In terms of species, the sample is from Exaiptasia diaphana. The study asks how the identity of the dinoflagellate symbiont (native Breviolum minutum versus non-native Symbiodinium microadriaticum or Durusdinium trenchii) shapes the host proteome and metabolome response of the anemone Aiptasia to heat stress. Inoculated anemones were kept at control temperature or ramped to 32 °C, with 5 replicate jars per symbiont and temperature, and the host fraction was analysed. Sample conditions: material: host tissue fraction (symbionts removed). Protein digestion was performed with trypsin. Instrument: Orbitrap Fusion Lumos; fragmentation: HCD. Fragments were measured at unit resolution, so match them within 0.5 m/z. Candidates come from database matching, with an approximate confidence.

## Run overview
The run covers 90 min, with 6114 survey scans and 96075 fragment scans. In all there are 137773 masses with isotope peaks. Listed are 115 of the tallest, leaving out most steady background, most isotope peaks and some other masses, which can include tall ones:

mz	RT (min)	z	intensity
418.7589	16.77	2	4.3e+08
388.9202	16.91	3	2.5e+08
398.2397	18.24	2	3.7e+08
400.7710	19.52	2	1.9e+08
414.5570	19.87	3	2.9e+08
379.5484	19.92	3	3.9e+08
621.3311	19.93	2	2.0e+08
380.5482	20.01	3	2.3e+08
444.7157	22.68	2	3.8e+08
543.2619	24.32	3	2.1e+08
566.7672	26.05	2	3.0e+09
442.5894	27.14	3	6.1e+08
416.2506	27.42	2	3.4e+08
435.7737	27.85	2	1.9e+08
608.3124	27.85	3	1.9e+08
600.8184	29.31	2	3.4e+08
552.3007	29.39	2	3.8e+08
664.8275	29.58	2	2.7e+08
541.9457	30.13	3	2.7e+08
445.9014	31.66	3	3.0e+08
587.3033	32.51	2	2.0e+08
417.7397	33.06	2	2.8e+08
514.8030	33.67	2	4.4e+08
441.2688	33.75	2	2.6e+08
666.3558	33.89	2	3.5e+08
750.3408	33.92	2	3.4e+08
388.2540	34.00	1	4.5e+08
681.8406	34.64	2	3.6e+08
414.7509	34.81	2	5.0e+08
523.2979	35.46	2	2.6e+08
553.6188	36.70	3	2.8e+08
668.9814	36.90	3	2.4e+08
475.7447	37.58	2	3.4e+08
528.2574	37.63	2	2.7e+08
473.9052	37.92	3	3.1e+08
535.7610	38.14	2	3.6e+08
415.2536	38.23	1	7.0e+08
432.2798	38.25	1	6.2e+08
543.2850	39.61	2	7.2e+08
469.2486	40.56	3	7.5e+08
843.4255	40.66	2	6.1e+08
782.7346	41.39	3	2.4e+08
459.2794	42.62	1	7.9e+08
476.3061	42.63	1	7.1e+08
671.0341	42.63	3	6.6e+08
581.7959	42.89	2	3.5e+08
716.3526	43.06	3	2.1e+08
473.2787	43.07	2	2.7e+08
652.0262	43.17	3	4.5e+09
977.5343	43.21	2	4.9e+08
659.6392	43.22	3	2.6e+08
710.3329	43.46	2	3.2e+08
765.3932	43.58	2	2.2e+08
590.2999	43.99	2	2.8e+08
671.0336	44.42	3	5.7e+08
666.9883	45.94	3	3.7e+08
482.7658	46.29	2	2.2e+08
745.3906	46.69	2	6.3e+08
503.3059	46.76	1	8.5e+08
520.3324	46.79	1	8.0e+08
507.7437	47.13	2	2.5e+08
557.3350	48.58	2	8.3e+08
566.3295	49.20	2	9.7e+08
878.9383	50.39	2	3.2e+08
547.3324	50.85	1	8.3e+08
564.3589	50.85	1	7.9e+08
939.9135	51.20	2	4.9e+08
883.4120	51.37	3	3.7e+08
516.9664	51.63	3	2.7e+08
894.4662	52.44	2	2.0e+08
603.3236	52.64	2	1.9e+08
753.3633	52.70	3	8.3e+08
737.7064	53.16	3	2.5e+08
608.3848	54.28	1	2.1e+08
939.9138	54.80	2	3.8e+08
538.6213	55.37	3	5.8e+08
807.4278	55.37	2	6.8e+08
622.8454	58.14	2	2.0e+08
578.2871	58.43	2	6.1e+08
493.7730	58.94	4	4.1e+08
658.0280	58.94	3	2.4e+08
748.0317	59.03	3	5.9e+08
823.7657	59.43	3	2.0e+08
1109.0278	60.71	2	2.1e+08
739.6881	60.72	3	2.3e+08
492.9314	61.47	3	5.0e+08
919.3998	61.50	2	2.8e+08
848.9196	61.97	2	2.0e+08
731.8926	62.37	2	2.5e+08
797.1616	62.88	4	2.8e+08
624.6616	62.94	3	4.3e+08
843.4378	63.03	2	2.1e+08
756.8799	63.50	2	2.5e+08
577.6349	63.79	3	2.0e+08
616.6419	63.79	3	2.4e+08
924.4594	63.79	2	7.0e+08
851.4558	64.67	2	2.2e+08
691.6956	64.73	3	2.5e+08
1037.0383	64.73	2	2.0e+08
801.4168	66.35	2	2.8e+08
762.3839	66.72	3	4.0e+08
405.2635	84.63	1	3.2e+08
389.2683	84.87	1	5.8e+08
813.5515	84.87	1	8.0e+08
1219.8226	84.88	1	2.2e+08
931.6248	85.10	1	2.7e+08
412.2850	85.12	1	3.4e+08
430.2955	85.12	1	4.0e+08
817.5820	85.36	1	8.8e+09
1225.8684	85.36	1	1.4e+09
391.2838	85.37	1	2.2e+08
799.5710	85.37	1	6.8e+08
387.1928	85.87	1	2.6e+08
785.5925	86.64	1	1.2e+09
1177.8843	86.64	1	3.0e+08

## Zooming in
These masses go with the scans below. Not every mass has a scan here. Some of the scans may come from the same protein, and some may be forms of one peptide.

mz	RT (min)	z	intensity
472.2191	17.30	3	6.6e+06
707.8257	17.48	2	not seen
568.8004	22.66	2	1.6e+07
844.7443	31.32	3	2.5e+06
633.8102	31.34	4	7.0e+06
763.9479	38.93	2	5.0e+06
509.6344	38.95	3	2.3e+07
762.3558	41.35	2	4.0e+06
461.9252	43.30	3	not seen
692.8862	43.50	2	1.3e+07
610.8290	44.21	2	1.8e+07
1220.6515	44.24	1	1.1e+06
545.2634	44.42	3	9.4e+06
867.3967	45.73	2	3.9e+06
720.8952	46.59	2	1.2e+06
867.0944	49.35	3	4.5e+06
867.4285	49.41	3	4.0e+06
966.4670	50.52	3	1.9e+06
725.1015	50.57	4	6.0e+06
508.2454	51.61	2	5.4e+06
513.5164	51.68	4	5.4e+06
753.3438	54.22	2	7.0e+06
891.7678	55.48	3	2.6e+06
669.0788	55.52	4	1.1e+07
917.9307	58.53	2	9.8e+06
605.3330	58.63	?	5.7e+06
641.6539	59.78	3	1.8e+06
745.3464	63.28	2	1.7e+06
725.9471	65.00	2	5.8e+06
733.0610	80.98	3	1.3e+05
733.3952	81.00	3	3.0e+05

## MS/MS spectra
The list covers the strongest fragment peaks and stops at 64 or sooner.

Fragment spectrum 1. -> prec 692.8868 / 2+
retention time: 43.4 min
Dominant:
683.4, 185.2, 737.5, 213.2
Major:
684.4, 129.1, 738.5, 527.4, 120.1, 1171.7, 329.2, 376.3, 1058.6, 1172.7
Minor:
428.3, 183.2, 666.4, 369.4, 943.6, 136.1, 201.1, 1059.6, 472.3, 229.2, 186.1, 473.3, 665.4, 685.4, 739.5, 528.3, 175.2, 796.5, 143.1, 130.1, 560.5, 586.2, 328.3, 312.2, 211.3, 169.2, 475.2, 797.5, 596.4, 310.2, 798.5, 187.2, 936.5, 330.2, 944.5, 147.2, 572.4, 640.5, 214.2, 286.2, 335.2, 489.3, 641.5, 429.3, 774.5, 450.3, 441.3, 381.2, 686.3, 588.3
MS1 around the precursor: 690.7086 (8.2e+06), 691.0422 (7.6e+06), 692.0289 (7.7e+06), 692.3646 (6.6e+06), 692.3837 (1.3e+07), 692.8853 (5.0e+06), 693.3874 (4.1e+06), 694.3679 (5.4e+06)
What it could be:
* IVLDFIPNHTSK at M+1 (prob. 0.99)
Protein: Glycosyl hydrolase family 13 catalytic domain-containing protein (A0A913XXK1)
Ions assigned: 120.1 (imm F), 129.1 (y1-18), 147.2 (y1), 185.2 (a2), 213.2 (b2), 335.2 (y3), 441.3 (b4), 472.3 (y4), 586.2 (y5 or y10^2), 588.3 (b5), 665.4 (y6-18), 666.4 (y6-17), 796.5 (y7), 943.6 (y8), 944.5 (y8 M+1), 1058.6 (y9), 1059.6 (y9 M+1), 1171.7 (y10), 1172.7 (y10 M+1)

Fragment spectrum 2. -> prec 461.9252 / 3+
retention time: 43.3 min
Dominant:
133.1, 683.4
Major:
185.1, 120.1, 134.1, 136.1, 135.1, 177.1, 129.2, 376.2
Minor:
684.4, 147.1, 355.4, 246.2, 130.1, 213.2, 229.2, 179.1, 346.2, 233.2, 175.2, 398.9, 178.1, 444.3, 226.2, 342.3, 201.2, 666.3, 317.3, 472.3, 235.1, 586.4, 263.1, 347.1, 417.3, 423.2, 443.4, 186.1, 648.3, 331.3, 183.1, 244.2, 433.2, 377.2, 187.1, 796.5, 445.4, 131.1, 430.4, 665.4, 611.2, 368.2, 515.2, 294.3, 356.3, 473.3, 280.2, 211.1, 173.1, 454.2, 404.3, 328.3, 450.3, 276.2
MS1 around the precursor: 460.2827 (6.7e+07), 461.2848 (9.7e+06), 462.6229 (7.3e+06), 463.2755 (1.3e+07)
What it could be:
* IVLDFIPNHTSK (prob. 0.99)
Protein: Glycosyl hydrolase family 13 catalytic domain-containing protein (A0A913XXK1)
Ions assigned: 120.1 (imm F), 129.2 (y1-18), 147.1 (y1), 185.1 (a2), 213.2 (b2), 317.3 (y3-18), 342.3 (y6^2 or b6-18^2), 398.9 (y7^2), 423.2 (b4-18), 454.2 (y4-18), 472.3 (y4 or y8^2), 586.4 (y5 or y10^2), 665.4 (y6-18), 683.4 (y6), 684.4 (y6 M+1), 796.5 (y7)

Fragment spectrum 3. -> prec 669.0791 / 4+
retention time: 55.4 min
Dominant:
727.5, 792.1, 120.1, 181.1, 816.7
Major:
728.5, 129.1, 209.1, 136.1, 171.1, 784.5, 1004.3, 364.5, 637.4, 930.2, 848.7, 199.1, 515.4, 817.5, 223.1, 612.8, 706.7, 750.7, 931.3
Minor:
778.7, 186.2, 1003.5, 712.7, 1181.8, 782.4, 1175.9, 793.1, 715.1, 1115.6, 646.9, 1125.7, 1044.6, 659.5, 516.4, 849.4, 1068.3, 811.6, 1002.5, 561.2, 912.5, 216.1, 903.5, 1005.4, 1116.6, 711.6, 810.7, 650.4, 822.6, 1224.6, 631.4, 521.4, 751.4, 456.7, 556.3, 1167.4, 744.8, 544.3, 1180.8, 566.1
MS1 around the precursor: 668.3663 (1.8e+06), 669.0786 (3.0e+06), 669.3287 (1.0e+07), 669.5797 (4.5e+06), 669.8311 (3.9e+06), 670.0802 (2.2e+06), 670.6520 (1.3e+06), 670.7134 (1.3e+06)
What it could be:
* EPPTNEFYLHQFEEGKPDLNLR (prob. 0.99)
Protein: Glycosyl hydrolase family 13 catalytic domain-containing protein (A0A913XXK1)
Ions assigned: 120.1 (imm F), 136.1 (imm Y), 199.1 (a2), 209.1 (b2-18), 364.5 (y6^2), 515.4 (y4), 521.4 (y9^2 or b5-18), 566.1 (y14^3), 650.4 (b6-18 or y11-18^2), 659.5 (y11^2), 712.7 (y17^3), 727.5 (y6), 728.5 (y6 M+1), 750.7 (y18^3), 784.5 (y19^3), 792.1 (y13^2), 816.7 (y20^3 or b13^2), 848.7 (y14^2), 912.5 (y8), 930.2 (y15^2), 1003.5 (y16^2), 1068.3 (y17^2), 1175.9 (y19^2)

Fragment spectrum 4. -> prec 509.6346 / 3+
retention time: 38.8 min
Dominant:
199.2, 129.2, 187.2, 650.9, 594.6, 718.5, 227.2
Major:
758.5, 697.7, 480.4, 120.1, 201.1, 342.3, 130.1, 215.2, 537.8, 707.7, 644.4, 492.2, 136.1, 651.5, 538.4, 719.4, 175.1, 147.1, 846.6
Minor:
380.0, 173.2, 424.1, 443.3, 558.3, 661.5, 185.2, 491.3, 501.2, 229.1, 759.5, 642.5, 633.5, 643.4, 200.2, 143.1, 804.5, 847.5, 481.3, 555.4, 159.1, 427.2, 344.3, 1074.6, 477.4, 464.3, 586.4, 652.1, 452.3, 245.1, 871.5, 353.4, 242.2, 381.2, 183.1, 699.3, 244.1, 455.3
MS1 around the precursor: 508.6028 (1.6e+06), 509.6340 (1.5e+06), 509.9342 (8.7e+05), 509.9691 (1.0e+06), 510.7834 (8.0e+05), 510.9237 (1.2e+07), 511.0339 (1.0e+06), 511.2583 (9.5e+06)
What it could be:
* LLILDLKGNSNQAK (prob. 0.99)
Protein: Glycosyl hydrolase family 13 catalytic domain-containing protein (A0A913XXK1)
Ions assigned: 129.2 (y1-18), 147.1 (y1), 199.2 (a2), 201.1 (y2-17), 227.2 (b2), 424.1 (y8^2), 443.3 (y4-17), 480.4 (y9^2), 491.3 (b9^2), 537.8 (y10^2), 594.6 (y11^2), 644.4 (y6-17), 650.9 (y12^2), 661.5 (y6), 707.7 (y13^2), 718.5 (y7), 719.4 (y7 M+1), 846.6 (y8), 1074.6 (y10)

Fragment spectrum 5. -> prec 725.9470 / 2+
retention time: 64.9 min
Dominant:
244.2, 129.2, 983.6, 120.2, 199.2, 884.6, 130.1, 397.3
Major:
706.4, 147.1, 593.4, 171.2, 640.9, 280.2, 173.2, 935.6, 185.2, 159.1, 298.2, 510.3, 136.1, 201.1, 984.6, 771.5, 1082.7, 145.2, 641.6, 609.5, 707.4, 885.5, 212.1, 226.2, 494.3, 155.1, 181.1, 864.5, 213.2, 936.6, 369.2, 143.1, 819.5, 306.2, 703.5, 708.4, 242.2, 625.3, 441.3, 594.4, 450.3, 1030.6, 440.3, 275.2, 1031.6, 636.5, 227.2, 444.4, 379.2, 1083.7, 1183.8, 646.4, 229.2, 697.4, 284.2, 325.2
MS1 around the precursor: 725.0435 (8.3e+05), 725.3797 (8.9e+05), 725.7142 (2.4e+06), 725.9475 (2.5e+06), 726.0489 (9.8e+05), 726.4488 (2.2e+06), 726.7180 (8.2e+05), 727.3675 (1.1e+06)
What it could be:
* VAPTVVLDVISIPK (prob. 0.99)
Protein: Pyridoxal-dependent decarboxylase domain-containing protein 1 (A0A913X5X3)
Ions assigned: 129.2 (y1-18), 143.1 (a2), 147.1 (y1), 171.2 (b2), 226.2 (y2-18), 244.2 (y2), 369.2 (b4), 440.3 (a5), 444.4 (y4), 450.3 (b5-18), 640.9 (y12^2), 771.5 (y7), 884.6 (y8), 885.5 (y8 M+1), 983.6 (y9), 984.6 (y9 M+1), 1082.7 (y10), 1083.7 (y10 M+1), 1183.8 (y11)

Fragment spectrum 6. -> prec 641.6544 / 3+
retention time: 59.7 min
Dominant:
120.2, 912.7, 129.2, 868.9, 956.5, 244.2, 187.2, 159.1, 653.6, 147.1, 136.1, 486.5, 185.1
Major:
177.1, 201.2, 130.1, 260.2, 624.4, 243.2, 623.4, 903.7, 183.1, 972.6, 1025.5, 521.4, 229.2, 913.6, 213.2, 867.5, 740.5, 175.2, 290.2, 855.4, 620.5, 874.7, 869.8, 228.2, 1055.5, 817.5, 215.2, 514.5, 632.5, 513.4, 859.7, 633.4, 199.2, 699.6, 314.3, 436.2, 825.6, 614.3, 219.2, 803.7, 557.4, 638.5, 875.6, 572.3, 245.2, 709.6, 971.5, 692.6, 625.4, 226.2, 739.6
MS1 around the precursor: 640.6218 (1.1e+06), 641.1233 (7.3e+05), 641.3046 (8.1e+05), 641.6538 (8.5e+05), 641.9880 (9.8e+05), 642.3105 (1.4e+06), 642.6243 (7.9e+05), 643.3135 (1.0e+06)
What it could be:
* VSGTTSDHIEEFVFNLK (prob. 0.99)
Protein: Pyridoxal-dependent decarboxylase domain-containing protein 1 (A0A913X5X3)
Ions assigned: 120.2 (imm F), 129.2 (y1-18), 147.1 (y1), 159.1 (a2), 187.2 (b2), 226.2 (b3-18), 244.2 (b3), 260.2 (y2), 513.4 (y8^2), 514.5 (b10^2), 521.4 (y4), 620.5 (y5), 638.5 (y10^2), 739.6 (y12^2), 868.9 (y15^2), 912.7 (y16^2), 1025.5 (y8)

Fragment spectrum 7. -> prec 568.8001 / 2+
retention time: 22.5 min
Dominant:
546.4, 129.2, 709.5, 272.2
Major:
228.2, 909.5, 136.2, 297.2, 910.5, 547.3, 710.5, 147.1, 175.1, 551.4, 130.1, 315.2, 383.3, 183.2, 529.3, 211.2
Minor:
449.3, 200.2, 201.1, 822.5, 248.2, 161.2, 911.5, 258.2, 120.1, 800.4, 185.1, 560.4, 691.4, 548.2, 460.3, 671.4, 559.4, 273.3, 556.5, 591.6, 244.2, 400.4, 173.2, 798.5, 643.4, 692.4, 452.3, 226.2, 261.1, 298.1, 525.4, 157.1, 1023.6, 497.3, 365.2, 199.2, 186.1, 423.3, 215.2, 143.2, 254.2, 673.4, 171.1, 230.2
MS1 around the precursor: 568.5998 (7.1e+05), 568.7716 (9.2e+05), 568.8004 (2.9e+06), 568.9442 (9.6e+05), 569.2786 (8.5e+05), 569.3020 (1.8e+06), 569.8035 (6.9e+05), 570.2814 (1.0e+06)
What it could be:
* LNSIYPSTNK (prob. 0.99)
Protein: Glycosyl hydrolase family 13 catalytic domain-containing protein (A0A913XXK1)
Ions assigned: 129.2 (y1-18), 136.2 (imm Y), 147.1 (y1), 200.2 (a2), 211.2 (b2-17), 228.2 (b2), 244.2 (y2-17), 261.1 (y2), 297.2 (b3-18), 315.2 (b3), 400.4 (a4), 449.3 (y4), 529.3 (y5-17), 546.4 (y5), 547.3 (y5 M+1), 671.4 (b6-17), 691.4 (y6-18), 709.5 (y6), 710.5 (y6 M+1), 822.5 (y7), 909.5 (y8), 910.5 (y8 M+1), 1023.6 (y9)

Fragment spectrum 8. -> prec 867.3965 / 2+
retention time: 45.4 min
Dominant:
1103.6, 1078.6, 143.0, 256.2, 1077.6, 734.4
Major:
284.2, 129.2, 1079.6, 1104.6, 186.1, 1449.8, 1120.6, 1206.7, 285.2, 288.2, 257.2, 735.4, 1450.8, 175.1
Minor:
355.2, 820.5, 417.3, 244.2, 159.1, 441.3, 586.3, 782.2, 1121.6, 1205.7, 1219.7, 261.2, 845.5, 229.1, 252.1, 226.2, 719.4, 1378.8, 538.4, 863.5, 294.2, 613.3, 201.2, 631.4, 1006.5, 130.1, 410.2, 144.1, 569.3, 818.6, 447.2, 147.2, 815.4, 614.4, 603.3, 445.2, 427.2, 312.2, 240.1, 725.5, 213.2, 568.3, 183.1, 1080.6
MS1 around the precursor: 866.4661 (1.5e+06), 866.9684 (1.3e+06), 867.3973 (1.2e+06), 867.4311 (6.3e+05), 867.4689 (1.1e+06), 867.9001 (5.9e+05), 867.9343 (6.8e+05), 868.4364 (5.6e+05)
What it could be:
* ESNNWPSVTGGSAWNK (prob. 0.99)
Protein: Glycosyl hydrolase family 13 catalytic domain-containing protein (A0A913XXK1)
Ions assigned: 129.2 (y1-18), 147.2 (y1), 159.1 (imm W), 244.2 (y2-17), 261.2 (y2), 427.2 (b4-18), 445.2 (b4), 447.2 (y3), 603.3 (a5), 613.3 (b5-18), 631.4 (b5), 719.4 (y7), 815.4 (b7), 820.5 (y8), 1006.5 (y10), 1103.6 (y11), 1104.6 (y11 M+1)

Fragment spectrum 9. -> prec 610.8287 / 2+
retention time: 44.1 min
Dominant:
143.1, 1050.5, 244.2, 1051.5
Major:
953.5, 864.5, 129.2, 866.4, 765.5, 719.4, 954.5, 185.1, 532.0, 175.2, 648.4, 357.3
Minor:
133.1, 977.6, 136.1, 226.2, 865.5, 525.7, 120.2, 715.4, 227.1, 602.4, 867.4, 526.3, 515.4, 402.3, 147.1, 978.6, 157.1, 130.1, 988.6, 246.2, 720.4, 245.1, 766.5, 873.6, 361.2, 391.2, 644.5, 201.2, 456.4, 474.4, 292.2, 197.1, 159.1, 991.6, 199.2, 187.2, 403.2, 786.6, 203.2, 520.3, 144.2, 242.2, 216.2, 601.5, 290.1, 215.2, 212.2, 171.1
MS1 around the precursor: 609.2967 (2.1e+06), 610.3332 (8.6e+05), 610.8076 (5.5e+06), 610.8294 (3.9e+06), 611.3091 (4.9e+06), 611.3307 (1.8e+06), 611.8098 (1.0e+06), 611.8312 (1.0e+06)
What it could be:
* DQIVYQIDVK (prob. 0.99)
Protein: Glycosyl hydrolase family 13 catalytic domain-containing protein (A0A913XXK1)
Ions assigned: 129.2 (y1-18), 136.1 (imm Y), 147.1 (y1), 216.2 (a2), 226.2 (b2-18), 244.2 (b2), 246.2 (y2), 357.3 (b3), 361.2 (y3), 456.4 (b4 or y4-18), 474.4 (y4), 602.4 (y5), 719.4 (a6), 765.5 (y6), 766.5 (y6 M+1), 864.5 (y7), 865.5 (y7 M+1), 977.6 (y8), 978.6 (y8 M+1)

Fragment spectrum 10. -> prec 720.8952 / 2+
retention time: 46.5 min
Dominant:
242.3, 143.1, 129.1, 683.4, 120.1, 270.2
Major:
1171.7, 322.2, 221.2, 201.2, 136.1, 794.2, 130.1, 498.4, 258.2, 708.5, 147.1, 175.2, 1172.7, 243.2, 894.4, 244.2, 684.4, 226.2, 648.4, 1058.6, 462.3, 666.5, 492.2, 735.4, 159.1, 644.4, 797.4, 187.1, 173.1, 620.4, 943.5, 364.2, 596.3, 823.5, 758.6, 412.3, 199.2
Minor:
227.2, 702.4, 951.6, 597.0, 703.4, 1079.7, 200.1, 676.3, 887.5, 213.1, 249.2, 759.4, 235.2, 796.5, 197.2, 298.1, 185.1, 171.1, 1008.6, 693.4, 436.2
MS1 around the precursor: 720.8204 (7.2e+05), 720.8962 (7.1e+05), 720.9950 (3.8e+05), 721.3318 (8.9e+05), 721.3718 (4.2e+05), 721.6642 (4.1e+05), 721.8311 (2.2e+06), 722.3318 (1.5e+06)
Against scan 2, the neutral mass is about 57.02 Da heavier. The peaks in common include scan 2's y1, y6 and y7. Moved by the same mass: scan 2's b2 to 270.2.
What it could be:
* [Carbamidomethyl]-IVLDFIPNHTSK (prob. 0.75)
Protein: Glycosyl hydrolase family 13 catalytic domain-containing protein (A0A913XXK1), if the peptide is right
Ions assigned: 120.1 (imm F), 129.1 (y1-18), 143.1 (a1), 147.1 (y1), 171.1 (b1), 242.3 (a2), 270.2 (b2), 498.4 (b4), 683.4 (y6), 684.4 (y6 M+1), 758.6 (b6), 796.5 (y7), 943.5 (y8), 951.6 (b8-18), 1058.6 (y9), 1171.7 (y10), 1172.7 (y10 M+1)

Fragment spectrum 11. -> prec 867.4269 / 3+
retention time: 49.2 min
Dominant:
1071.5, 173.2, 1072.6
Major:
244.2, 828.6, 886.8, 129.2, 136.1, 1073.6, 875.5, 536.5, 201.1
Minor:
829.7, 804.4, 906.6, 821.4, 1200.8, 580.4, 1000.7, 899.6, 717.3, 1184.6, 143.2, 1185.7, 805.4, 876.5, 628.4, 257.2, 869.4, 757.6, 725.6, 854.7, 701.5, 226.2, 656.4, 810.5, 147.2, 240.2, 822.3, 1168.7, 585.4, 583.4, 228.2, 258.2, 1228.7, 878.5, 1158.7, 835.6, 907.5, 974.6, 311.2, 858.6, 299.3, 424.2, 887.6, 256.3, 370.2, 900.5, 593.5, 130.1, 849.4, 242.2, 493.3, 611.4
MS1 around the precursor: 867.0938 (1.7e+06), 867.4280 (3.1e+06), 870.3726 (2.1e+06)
What it could be:
* TVGGGSAANILQQAM[Oxidation]LPVASHSAC[Carbamidomethyl]SR at M+1 (prob. 0.90)
Protein: Uncharacterized protein (A0A913YG27)
Ions assigned: 173.2 (a2), 201.1 (b2), 240.2 (b3-18), 244.2 (y2-18), 493.3 (y4), 536.5 (y10^2), 580.4 (y5), 583.4 (b8-18), 717.3 (y6), 804.4 (y7), 810.5 (b10-18), 828.6 (b10), 829.7 (b10 M+1), 875.5 (y8), 876.5 (y8 M+1), 886.8 (y16^2), 974.6 (y9), 1071.5 (y10), 1072.6 (y10 M+1), 1184.6 (y11)

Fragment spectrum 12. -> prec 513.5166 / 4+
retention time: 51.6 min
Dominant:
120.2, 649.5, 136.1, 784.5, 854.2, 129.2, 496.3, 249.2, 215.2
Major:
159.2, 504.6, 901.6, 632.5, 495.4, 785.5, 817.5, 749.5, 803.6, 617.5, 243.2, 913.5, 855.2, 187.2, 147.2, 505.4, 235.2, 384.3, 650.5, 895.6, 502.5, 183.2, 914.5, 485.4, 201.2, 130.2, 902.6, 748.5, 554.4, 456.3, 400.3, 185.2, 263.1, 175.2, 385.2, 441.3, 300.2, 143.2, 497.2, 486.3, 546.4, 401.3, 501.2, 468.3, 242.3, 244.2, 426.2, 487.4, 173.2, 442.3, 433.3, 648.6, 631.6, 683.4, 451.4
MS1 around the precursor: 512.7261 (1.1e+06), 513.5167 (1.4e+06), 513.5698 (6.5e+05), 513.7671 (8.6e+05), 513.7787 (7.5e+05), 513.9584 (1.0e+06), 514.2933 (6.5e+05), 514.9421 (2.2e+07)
Against scan 6, this peptide measures about 128.10 Da heavier. Recurring here: scan 6's b2 and y1. Moved by the same mass, divided by the ion's charge: that scan's y4 to 649.5 (y5 here), y5 to 748.5 (y6 here), y12^2 to 803.6 (y13^2 here).
What it could be:
* VSGTTSDHIEEFVFNLKK (prob. 0.99)
Protein: Pyridoxal-dependent decarboxylase domain-containing protein 1 (A0A913X5X3)
Ions assigned: 120.2 (imm F), 129.2 (y1-18), 147.2 (y1), 159.2 (a2), 187.2 (b2), 485.4 (y4-17), 502.5 (y4), 649.5 (y5), 650.5 (y5 M+1), 748.5 (y6), 803.6 (y13^2), 854.2 (y14^2), 895.6 (y7)

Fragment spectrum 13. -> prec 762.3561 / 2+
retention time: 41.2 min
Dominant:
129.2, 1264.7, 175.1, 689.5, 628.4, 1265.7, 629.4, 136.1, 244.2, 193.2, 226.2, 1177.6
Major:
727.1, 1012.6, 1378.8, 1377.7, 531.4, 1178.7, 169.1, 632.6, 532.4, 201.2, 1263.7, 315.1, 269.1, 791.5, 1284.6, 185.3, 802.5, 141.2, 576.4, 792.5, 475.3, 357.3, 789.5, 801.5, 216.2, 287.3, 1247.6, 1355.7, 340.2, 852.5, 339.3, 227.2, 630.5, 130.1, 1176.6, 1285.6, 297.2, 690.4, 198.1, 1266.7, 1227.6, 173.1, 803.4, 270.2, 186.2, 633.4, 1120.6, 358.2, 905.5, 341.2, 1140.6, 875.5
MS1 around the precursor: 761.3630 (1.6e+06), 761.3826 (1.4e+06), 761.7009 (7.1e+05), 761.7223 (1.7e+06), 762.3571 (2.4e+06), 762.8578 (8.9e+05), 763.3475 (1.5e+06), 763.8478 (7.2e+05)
What it could be:
* APAGSQC[Carbamidomethyl]YITGWGR (prob. 0.99)
Protein: Uncharacterized protein (A0A913YG27)
Ions assigned: 136.1 (imm Y), 141.2 (a2), 169.1 (b2), 175.1 (y1), 297.2 (b4), 475.3 (y4), 576.4 (y5), 689.5 (y6), 690.4 (y6 M+1), 727.1 (y13^2), 852.5 (y7), 1012.6 (y8), 1140.6 (y9), 1227.6 (y10), 1284.6 (y11), 1285.6 (y11 M+1), 1355.7 (y12)

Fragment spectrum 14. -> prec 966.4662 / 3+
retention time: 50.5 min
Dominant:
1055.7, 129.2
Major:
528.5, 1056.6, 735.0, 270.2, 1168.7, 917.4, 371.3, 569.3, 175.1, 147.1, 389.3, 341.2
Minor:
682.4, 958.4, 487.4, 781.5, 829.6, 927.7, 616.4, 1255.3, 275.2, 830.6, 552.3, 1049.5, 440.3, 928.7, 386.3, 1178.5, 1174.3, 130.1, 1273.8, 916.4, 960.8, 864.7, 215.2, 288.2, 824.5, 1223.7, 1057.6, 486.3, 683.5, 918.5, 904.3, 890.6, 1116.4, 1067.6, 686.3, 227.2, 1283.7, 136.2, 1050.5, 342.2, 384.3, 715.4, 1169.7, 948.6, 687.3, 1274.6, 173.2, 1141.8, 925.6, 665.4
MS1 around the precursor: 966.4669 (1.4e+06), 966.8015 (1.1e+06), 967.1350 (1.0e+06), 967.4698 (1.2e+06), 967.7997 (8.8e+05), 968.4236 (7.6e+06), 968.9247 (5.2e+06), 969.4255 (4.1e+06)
What it could be:
* SSLTYDM[Oxidation]TEHGQTFDLPENVELVKK (prob. 0.99)
Protein: Glycosyl hydrolase family 13 catalytic domain-containing protein (A0A913XXK1)
Ions assigned: 129.2 (y1-18), 136.2 (imm Y), 147.1 (y1), 175.1 (b2), 270.2 (b3-18), 275.2 (y2), 288.2 (b3), 371.3 (b4-18), 389.3 (b4), 487.4 (y4), 528.5 (y9^2), 552.3 (b5), 616.4 (y5), 715.4 (y6), 829.6 (y7), 927.7 (y16^2), 958.4 (y8), 960.8 (p-18^3), 1055.7 (y9), 1056.6 (y9 M+1), 1116.4 (y19^2), 1141.8 (b20^2), 1168.7 (y10), 1169.7 (y10 M+1), 1255.3 (y21^2), 1283.7 (y11)

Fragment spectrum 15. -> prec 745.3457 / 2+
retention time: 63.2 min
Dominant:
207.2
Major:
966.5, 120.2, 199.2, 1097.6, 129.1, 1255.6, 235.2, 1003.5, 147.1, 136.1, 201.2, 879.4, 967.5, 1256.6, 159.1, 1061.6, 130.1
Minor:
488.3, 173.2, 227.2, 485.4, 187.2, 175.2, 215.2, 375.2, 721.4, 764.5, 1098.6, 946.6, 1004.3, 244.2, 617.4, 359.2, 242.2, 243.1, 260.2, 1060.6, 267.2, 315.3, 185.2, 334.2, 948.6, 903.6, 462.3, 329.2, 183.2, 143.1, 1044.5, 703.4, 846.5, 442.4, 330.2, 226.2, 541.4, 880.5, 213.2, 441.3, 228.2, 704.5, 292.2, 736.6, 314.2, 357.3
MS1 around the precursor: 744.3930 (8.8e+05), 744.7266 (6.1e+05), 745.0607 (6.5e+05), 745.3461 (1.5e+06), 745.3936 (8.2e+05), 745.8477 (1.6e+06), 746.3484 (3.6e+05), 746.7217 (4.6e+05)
What it could be:
* SFGTMSDFEELVK (prob. 0.99)
Protein: Glycosyl hydrolase family 13 catalytic domain-containing protein (A0A913XXK1)
Ions assigned: 120.2 (imm F), 129.1 (y1-18), 147.1 (y1), 207.2 (a2), 235.2 (b2), 292.2 (b3), 359.2 (y3), 375.2 (b4-18), 488.3 (y4), 617.4 (y5), 736.6 (p-18^2), 764.5 (y6), 879.4 (y7), 880.5 (y7 M+1), 966.5 (y8), 967.5 (y8 M+1), 1097.6 (y9), 1098.6 (y9 M+1), 1255.6 (y11), 1256.6 (y11 M+1)

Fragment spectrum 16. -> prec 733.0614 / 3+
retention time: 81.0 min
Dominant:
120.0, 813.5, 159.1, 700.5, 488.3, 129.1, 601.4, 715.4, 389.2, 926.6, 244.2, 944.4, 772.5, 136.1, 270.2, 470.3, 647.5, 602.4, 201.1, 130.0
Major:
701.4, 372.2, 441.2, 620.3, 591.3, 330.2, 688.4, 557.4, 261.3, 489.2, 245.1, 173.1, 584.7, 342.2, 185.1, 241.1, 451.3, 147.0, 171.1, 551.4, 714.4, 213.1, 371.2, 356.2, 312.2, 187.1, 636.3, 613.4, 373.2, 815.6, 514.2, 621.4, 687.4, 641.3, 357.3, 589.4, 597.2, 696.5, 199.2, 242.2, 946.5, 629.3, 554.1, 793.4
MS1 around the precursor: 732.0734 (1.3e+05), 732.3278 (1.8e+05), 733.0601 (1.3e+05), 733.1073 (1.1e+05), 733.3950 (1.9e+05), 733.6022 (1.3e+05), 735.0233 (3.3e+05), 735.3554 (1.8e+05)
What it could be:
* EEAEEALATAQQILVIVQNK (prob. 0.99)
Protein: HEPN domain-containing protein (A0A913Y4J2)
Ions assigned: 129.1 (y1-18), 147.0 (y1), 261.3 (y2), 330.2 (b3), 371.2 (y3-18), 389.2 (y3), 470.3 (y4-18), 488.3 (y4), 601.4 (y5), 636.3 (b12^2), 700.5 (y6), 701.4 (y6 M+1), 813.5 (y7), 926.6 (y8), 944.4 (b9)

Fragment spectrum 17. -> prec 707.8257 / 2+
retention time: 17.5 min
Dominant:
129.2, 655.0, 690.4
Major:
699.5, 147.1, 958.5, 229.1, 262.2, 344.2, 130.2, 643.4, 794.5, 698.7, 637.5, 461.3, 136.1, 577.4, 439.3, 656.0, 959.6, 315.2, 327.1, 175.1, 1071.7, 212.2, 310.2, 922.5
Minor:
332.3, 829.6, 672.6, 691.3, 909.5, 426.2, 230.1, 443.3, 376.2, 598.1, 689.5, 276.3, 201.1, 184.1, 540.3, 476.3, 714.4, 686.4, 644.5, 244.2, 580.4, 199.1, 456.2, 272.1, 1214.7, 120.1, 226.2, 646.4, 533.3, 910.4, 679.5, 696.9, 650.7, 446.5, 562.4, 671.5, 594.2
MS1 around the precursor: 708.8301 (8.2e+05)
What it could be:
* NNDIEDHTTIDK (prob. 0.99)
Protein: Glycosyl hydrolase family 13 catalytic domain-containing protein (A0A913XXK1)
Ions assigned: 129.2 (y1-18), 147.1 (y1), 201.1 (a2), 212.2 (b2-17), 229.1 (b2), 262.2 (y2), 327.1 (b3-17), 344.2 (b3), 439.3 (b4-18), 476.3 (y4), 577.4 (y5), 714.4 (y6), 829.6 (y7), 922.5 (b8-17), 958.5 (y8), 959.6 (y8 M+1), 1071.7 (y9)

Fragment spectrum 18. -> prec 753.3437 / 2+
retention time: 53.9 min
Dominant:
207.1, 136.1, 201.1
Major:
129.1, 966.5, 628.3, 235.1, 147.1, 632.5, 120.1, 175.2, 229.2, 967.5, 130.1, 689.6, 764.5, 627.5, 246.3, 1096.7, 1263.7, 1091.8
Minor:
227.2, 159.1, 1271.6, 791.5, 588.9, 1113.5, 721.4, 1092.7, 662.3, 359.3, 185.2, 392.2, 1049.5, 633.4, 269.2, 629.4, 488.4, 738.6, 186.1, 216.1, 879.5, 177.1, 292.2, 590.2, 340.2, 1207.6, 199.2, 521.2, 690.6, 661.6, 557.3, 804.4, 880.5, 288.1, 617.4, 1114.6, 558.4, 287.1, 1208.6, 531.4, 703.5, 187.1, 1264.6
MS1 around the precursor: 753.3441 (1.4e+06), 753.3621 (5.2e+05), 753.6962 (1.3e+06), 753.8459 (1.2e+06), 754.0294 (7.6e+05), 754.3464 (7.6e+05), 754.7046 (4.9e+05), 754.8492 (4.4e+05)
Relative to scan 15, this peptide measures about 16.00 Da heavier. Recurring here: that scan's b3, y1, y3, y4, y5, y6, y7 and y8. Shifted by that mass: scan 15's y9 to 1113.5, y11 to 1271.6.
What it could be:
* SFGTM[Oxidation]SDFEELVK (prob. 0.99)
Protein: Glycosyl hydrolase family 13 catalytic domain-containing protein (A0A913XXK1)
Ions assigned: 120.1 (imm F), 129.1 (y1-18), 147.1 (y1), 207.1 (a2), 235.1 (b2), 246.3 (y2), 292.2 (b3), 359.3 (y3), 488.4 (y4), 557.3 (y9^2), 617.4 (y5), 764.5 (y6), 879.5 (y7), 966.5 (y8), 967.5 (y8 M+1), 1113.5 (y9), 1114.6 (y9 M+1), 1271.6 (y11)

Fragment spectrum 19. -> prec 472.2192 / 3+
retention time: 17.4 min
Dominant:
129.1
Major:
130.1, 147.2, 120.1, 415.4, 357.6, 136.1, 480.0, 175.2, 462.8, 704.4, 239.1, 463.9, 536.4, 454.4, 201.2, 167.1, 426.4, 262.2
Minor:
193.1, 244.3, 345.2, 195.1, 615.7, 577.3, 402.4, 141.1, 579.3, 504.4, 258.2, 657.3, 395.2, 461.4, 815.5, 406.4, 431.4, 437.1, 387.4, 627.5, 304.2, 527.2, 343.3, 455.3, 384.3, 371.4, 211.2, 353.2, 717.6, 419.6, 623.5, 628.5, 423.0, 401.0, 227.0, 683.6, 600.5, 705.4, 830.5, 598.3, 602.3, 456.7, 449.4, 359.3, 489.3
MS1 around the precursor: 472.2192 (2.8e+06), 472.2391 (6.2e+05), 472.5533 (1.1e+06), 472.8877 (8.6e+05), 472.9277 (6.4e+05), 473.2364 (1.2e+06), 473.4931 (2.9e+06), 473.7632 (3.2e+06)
What it could be:
* NNDIEDHTTIDK (prob. 0.99)
Protein: Glycosyl hydrolase family 13 catalytic domain-containing protein (A0A913XXK1)
Ions assigned: 129.1 (y1-18), 147.2 (y1), 201.2 (a2), 262.2 (y2), 357.6 (y6^2), 415.4 (y7^2), 480.0 (y8^2), 536.4 (y9^2), 577.3 (y5 or b10^2)

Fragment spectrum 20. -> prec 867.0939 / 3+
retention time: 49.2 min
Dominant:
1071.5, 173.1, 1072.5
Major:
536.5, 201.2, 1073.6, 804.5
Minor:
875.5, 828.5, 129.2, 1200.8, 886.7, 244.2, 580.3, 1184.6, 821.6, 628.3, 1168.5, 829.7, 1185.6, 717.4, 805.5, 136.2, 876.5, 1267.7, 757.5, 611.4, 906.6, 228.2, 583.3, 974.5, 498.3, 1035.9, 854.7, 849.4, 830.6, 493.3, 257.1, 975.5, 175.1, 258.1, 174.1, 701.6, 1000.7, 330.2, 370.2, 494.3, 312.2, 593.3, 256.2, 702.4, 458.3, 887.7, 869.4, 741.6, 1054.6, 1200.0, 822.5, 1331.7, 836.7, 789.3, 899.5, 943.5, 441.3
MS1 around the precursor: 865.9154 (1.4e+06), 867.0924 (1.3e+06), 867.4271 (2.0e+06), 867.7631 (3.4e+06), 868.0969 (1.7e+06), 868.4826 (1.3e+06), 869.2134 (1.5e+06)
What it could be:
* TVGGGSAANILQQAM[Oxidation]LPVASHSAC[Carbamidomethyl]SR (prob. 0.99)
Protein: Uncharacterized protein (A0A913YG27)
Ions assigned: 173.1 (a2), 175.1 (y1), 201.2 (b2), 244.2 (y2-18), 441.3 (b6-18), 493.3 (y4), 536.5 (y10^2), 580.3 (y5), 583.3 (b8-18), 717.4 (y6), 804.5 (y7), 805.5 (y7 M+1), 828.5 (b10), 875.5 (y8), 876.5 (y8 M+1), 886.7 (y16^2), 974.5 (y9), 1035.9 (y19^2), 1071.5 (y10), 1072.5 (y10 M+1), 1184.6 (y11), 1185.6 (y11 M+1), 1331.7 (y12)

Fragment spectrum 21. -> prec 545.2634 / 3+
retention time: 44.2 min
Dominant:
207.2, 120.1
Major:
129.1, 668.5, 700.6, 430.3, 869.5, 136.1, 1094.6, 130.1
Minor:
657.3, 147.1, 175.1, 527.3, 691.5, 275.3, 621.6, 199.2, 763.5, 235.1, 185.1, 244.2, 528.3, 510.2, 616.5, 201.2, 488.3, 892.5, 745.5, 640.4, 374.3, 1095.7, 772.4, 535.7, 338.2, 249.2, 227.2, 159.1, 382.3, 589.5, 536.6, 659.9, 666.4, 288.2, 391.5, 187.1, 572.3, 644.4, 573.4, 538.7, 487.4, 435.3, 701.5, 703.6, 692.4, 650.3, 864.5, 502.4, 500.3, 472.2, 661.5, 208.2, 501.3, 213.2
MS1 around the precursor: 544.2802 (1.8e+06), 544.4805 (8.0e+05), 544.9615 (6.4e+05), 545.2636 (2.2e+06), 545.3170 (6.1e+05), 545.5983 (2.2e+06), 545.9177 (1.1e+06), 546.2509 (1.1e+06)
Relative to scan 18, this peptide measures about 128.10 Da heavier. The peaks in common include scan 18's b2 and y1. Shifted by that mass: scan 18's y2 to 374.3 (y3 here), y3 to 487.4 (y4 here), y4 to 616.5 (y5 here), y5 to 745.5 (y6 here), y6 to 892.5 (y7 here).
What it could be:
* SFGTM[Oxidation]SDFEELVKK (prob. 0.99)
Protein: Glycosyl hydrolase family 13 catalytic domain-containing protein (A0A913XXK1)
Ions assigned: 120.1 (imm F), 129.1 (y1-18), 147.1 (y1), 207.2 (a2), 235.1 (b2), 244.2 (y4^2), 275.3 (y2), 374.3 (y3), 487.4 (y4), 616.5 (y5), 621.6 (y10^2), 700.6 (y12^2), 745.5 (y6), 892.5 (y7), 1094.6 (y9), 1095.7 (y9 M+1)

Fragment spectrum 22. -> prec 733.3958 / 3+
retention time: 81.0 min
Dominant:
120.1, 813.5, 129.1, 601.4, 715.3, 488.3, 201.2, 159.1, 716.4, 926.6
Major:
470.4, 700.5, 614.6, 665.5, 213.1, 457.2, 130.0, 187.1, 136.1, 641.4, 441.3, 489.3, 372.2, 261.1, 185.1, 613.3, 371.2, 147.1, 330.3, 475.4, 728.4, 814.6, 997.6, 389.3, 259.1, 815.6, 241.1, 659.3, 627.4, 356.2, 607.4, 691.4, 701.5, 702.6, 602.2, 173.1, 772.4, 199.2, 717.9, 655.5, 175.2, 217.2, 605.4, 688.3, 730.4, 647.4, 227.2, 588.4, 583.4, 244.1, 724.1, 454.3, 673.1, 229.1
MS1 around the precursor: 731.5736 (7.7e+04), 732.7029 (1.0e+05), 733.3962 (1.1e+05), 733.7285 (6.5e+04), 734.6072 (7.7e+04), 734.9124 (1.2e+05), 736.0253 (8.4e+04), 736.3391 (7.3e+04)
What it could be:
* EEAEEALATAQQILVIVQNK at M+1 (prob. 0.99)
Protein: HEPN domain-containing protein (A0A913Y4J2)
Ions assigned: 129.1 (y1-18), 147.1 (y1), 244.1 (y2-17), 259.1 (b2), 261.1 (y2), 371.2 (y3-18), 389.3 (y3), 488.3 (y4), 583.4 (y5-18), 588.4 (b5), 601.4 (y5), 602.2 (y5 M+1), 627.4 (y11^2 or b12-18^2), 659.3 (b6), 700.5 (y6), 772.4 (b7), 813.5 (y7), 814.6 (y7 M+1), 926.6 (y8)

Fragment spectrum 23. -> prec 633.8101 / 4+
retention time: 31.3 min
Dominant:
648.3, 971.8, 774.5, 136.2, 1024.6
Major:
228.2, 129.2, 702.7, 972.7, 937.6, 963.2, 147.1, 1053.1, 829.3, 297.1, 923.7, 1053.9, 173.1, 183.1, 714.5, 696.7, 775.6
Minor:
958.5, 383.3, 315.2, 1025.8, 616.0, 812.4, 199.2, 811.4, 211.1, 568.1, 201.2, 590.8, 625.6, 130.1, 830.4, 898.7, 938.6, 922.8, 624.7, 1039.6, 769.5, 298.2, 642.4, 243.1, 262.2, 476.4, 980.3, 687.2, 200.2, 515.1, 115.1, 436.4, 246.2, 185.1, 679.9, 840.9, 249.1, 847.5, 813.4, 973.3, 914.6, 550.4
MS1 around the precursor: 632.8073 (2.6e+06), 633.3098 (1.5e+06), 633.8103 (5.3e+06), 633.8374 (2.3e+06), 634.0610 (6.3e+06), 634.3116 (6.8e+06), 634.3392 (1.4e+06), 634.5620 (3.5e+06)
Relative to scan 17, the neutral mass is about 1117.57 Da heavier. The peaks in common include that scan's y1, y2, y4, y6 and y8.
What it could be:
* LNSIYPSTNKNNDIEDHTTIDK (prob. 0.99)
Protein: Glycosyl hydrolase family 13 catalytic domain-containing protein (A0A913XXK1)
Ions assigned: 129.2 (y1-18), 136.2 (imm Y), 147.1 (y1), 211.1 (b2-17), 228.2 (b2), 262.2 (y2), 315.2 (b3), 476.4 (y4), 648.3 (y17^3), 702.7 (y18^3), 714.5 (y6), 812.4 (y7-17), 813.4 (y7-17 M+1), 958.5 (y8), 971.8 (y17^2), 1053.1 (y18^2)

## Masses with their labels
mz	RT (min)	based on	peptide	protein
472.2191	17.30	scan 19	NNDIEDHTTIDK	Glycosyl hydrolase family 13 catalytic domain-containing protein (A0A913XXK1)
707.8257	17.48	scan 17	NNDIEDHTTIDK	Glycosyl hydrolase family 13 catalytic domain-containing protein (A0A913XXK1)
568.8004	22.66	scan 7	LNSIYPSTNK	Glycosyl hydrolase family 13 catalytic domain-containing protein (A0A913XXK1)
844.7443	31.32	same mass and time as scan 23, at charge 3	LNSIYPSTNKNNDIEDHTTIDK	Glycosyl hydrolase family 13 catalytic domain-containing protein (A0A913XXK1)
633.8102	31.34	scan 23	LNSIYPSTNKNNDIEDHTTIDK	Glycosyl hydrolase family 13 catalytic domain-containing protein (A0A913XXK1)
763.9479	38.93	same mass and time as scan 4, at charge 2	LLILDLKGNSNQAK	Glycosyl hydrolase family 13 catalytic domain-containing protein (A0A913XXK1)
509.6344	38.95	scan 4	LLILDLKGNSNQAK	Glycosyl hydrolase family 13 catalytic domain-containing protein (A0A913XXK1)
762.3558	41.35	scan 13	APAGSQC[Carbamidomethyl]YITGWGR	Uncharacterized protein (A0A913YG27)
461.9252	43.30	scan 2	IVLDFIPNHTSK	Glycosyl hydrolase family 13 catalytic domain-containing protein (A0A913XXK1)
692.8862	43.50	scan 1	IVLDFIPNHTSK at M+1	Glycosyl hydrolase family 13 catalytic domain-containing protein (A0A913XXK1)
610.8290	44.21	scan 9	DQIVYQIDVK	Glycosyl hydrolase family 13 catalytic domain-containing protein (A0A913XXK1)
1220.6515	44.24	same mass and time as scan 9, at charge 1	DQIVYQIDVK	Glycosyl hydrolase family 13 catalytic domain-containing protein (A0A913XXK1)
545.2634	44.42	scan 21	SFGTM[Oxidation]SDFEELVKK	Glycosyl hydrolase family 13 catalytic domain-containing protein (A0A913XXK1)
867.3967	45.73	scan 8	ESNNWPSVTGGSAWNK	Glycosyl hydrolase family 13 catalytic domain-containing protein (A0A913XXK1)
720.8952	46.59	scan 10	[Carbamidomethyl]-IVLDFIPNHTSK (uncertain)	Glycosyl hydrolase family 13 catalytic domain-containing protein (A0A913XXK1), if the peptide is right
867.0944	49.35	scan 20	TVGGGSAANILQQAM[Oxidation]LPVASHSAC[Carbamidomethyl]SR	Uncharacterized protein (A0A913YG27)
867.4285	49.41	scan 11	TVGGGSAANILQQAM[Oxidation]LPVASHSAC[Carbamidomethyl]SR at M+1	Uncharacterized protein (A0A913YG27)
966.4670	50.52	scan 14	SSLTYDM[Oxidation]TEHGQTFDLPENVELVKK	Glycosyl hydrolase family 13 catalytic domain-containing protein (A0A913XXK1)
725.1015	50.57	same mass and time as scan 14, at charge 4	SSLTYDM[Oxidation]TEHGQTFDLPENVELVKK	Glycosyl hydrolase family 13 catalytic domain-containing protein (A0A913XXK1)
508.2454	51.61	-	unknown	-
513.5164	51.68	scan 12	VSGTTSDHIEEFVFNLKK	Pyridoxal-dependent decarboxylase domain-containing protein 1 (A0A913X5X3)
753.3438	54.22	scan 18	SFGTM[Oxidation]SDFEELVK	Glycosyl hydrolase family 13 catalytic domain-containing protein (A0A913XXK1)
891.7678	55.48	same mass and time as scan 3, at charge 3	EPPTNEFYLHQFEEGKPDLNLR	Glycosyl hydrolase family 13 catalytic domain-containing protein (A0A913XXK1)
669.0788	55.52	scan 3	EPPTNEFYLHQFEEGKPDLNLR	Glycosyl hydrolase family 13 catalytic domain-containing protein (A0A913XXK1)
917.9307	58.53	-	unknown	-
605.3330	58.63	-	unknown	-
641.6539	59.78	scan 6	VSGTTSDHIEEFVFNLK	Pyridoxal-dependent decarboxylase domain-containing protein 1 (A0A913X5X3)
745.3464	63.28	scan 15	SFGTMSDFEELVK	Glycosyl hydrolase family 13 catalytic domain-containing protein (A0A913XXK1)
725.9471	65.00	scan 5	VAPTVVLDVISIPK	Pyridoxal-dependent decarboxylase domain-containing protein 1 (A0A913X5X3)
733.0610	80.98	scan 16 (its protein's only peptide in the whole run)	EEAEEALATAQQILVIVQNK	HEPN domain-containing protein (A0A913Y4J2) (rests on one peptide)
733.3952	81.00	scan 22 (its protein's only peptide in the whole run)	EEAEEALATAQQILVIVQNK at M+1	HEPN domain-containing protein (A0A913Y4J2) (rests on one peptide)

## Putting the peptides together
- Scans 1, 2, 3, 4, 7, 8, 9, 14, 15, 17, 18, 19, 21 and 23: 11 peptides of Glycosyl hydrolase family 13 catalytic domain-containing protein (A0A913XXK1). These scans cover residues 84-93, 115-150, 158-169, 194-231, 280-304 and 317-330 of its 539 residues. Scan 10 may belong here too.
- Scans 5, 6 and 12: 3 peptides of Pyridoxal-dependent decarboxylase domain-containing protein 1 (A0A913X5X3). These scans cover residues 474-487 and 502-519 of its 748 residues.
- Scans 11, 13 and 20: 2 peptides of Uncharacterized protein (A0A913YG27). These scans cover residues 146-185 of its 591 residues.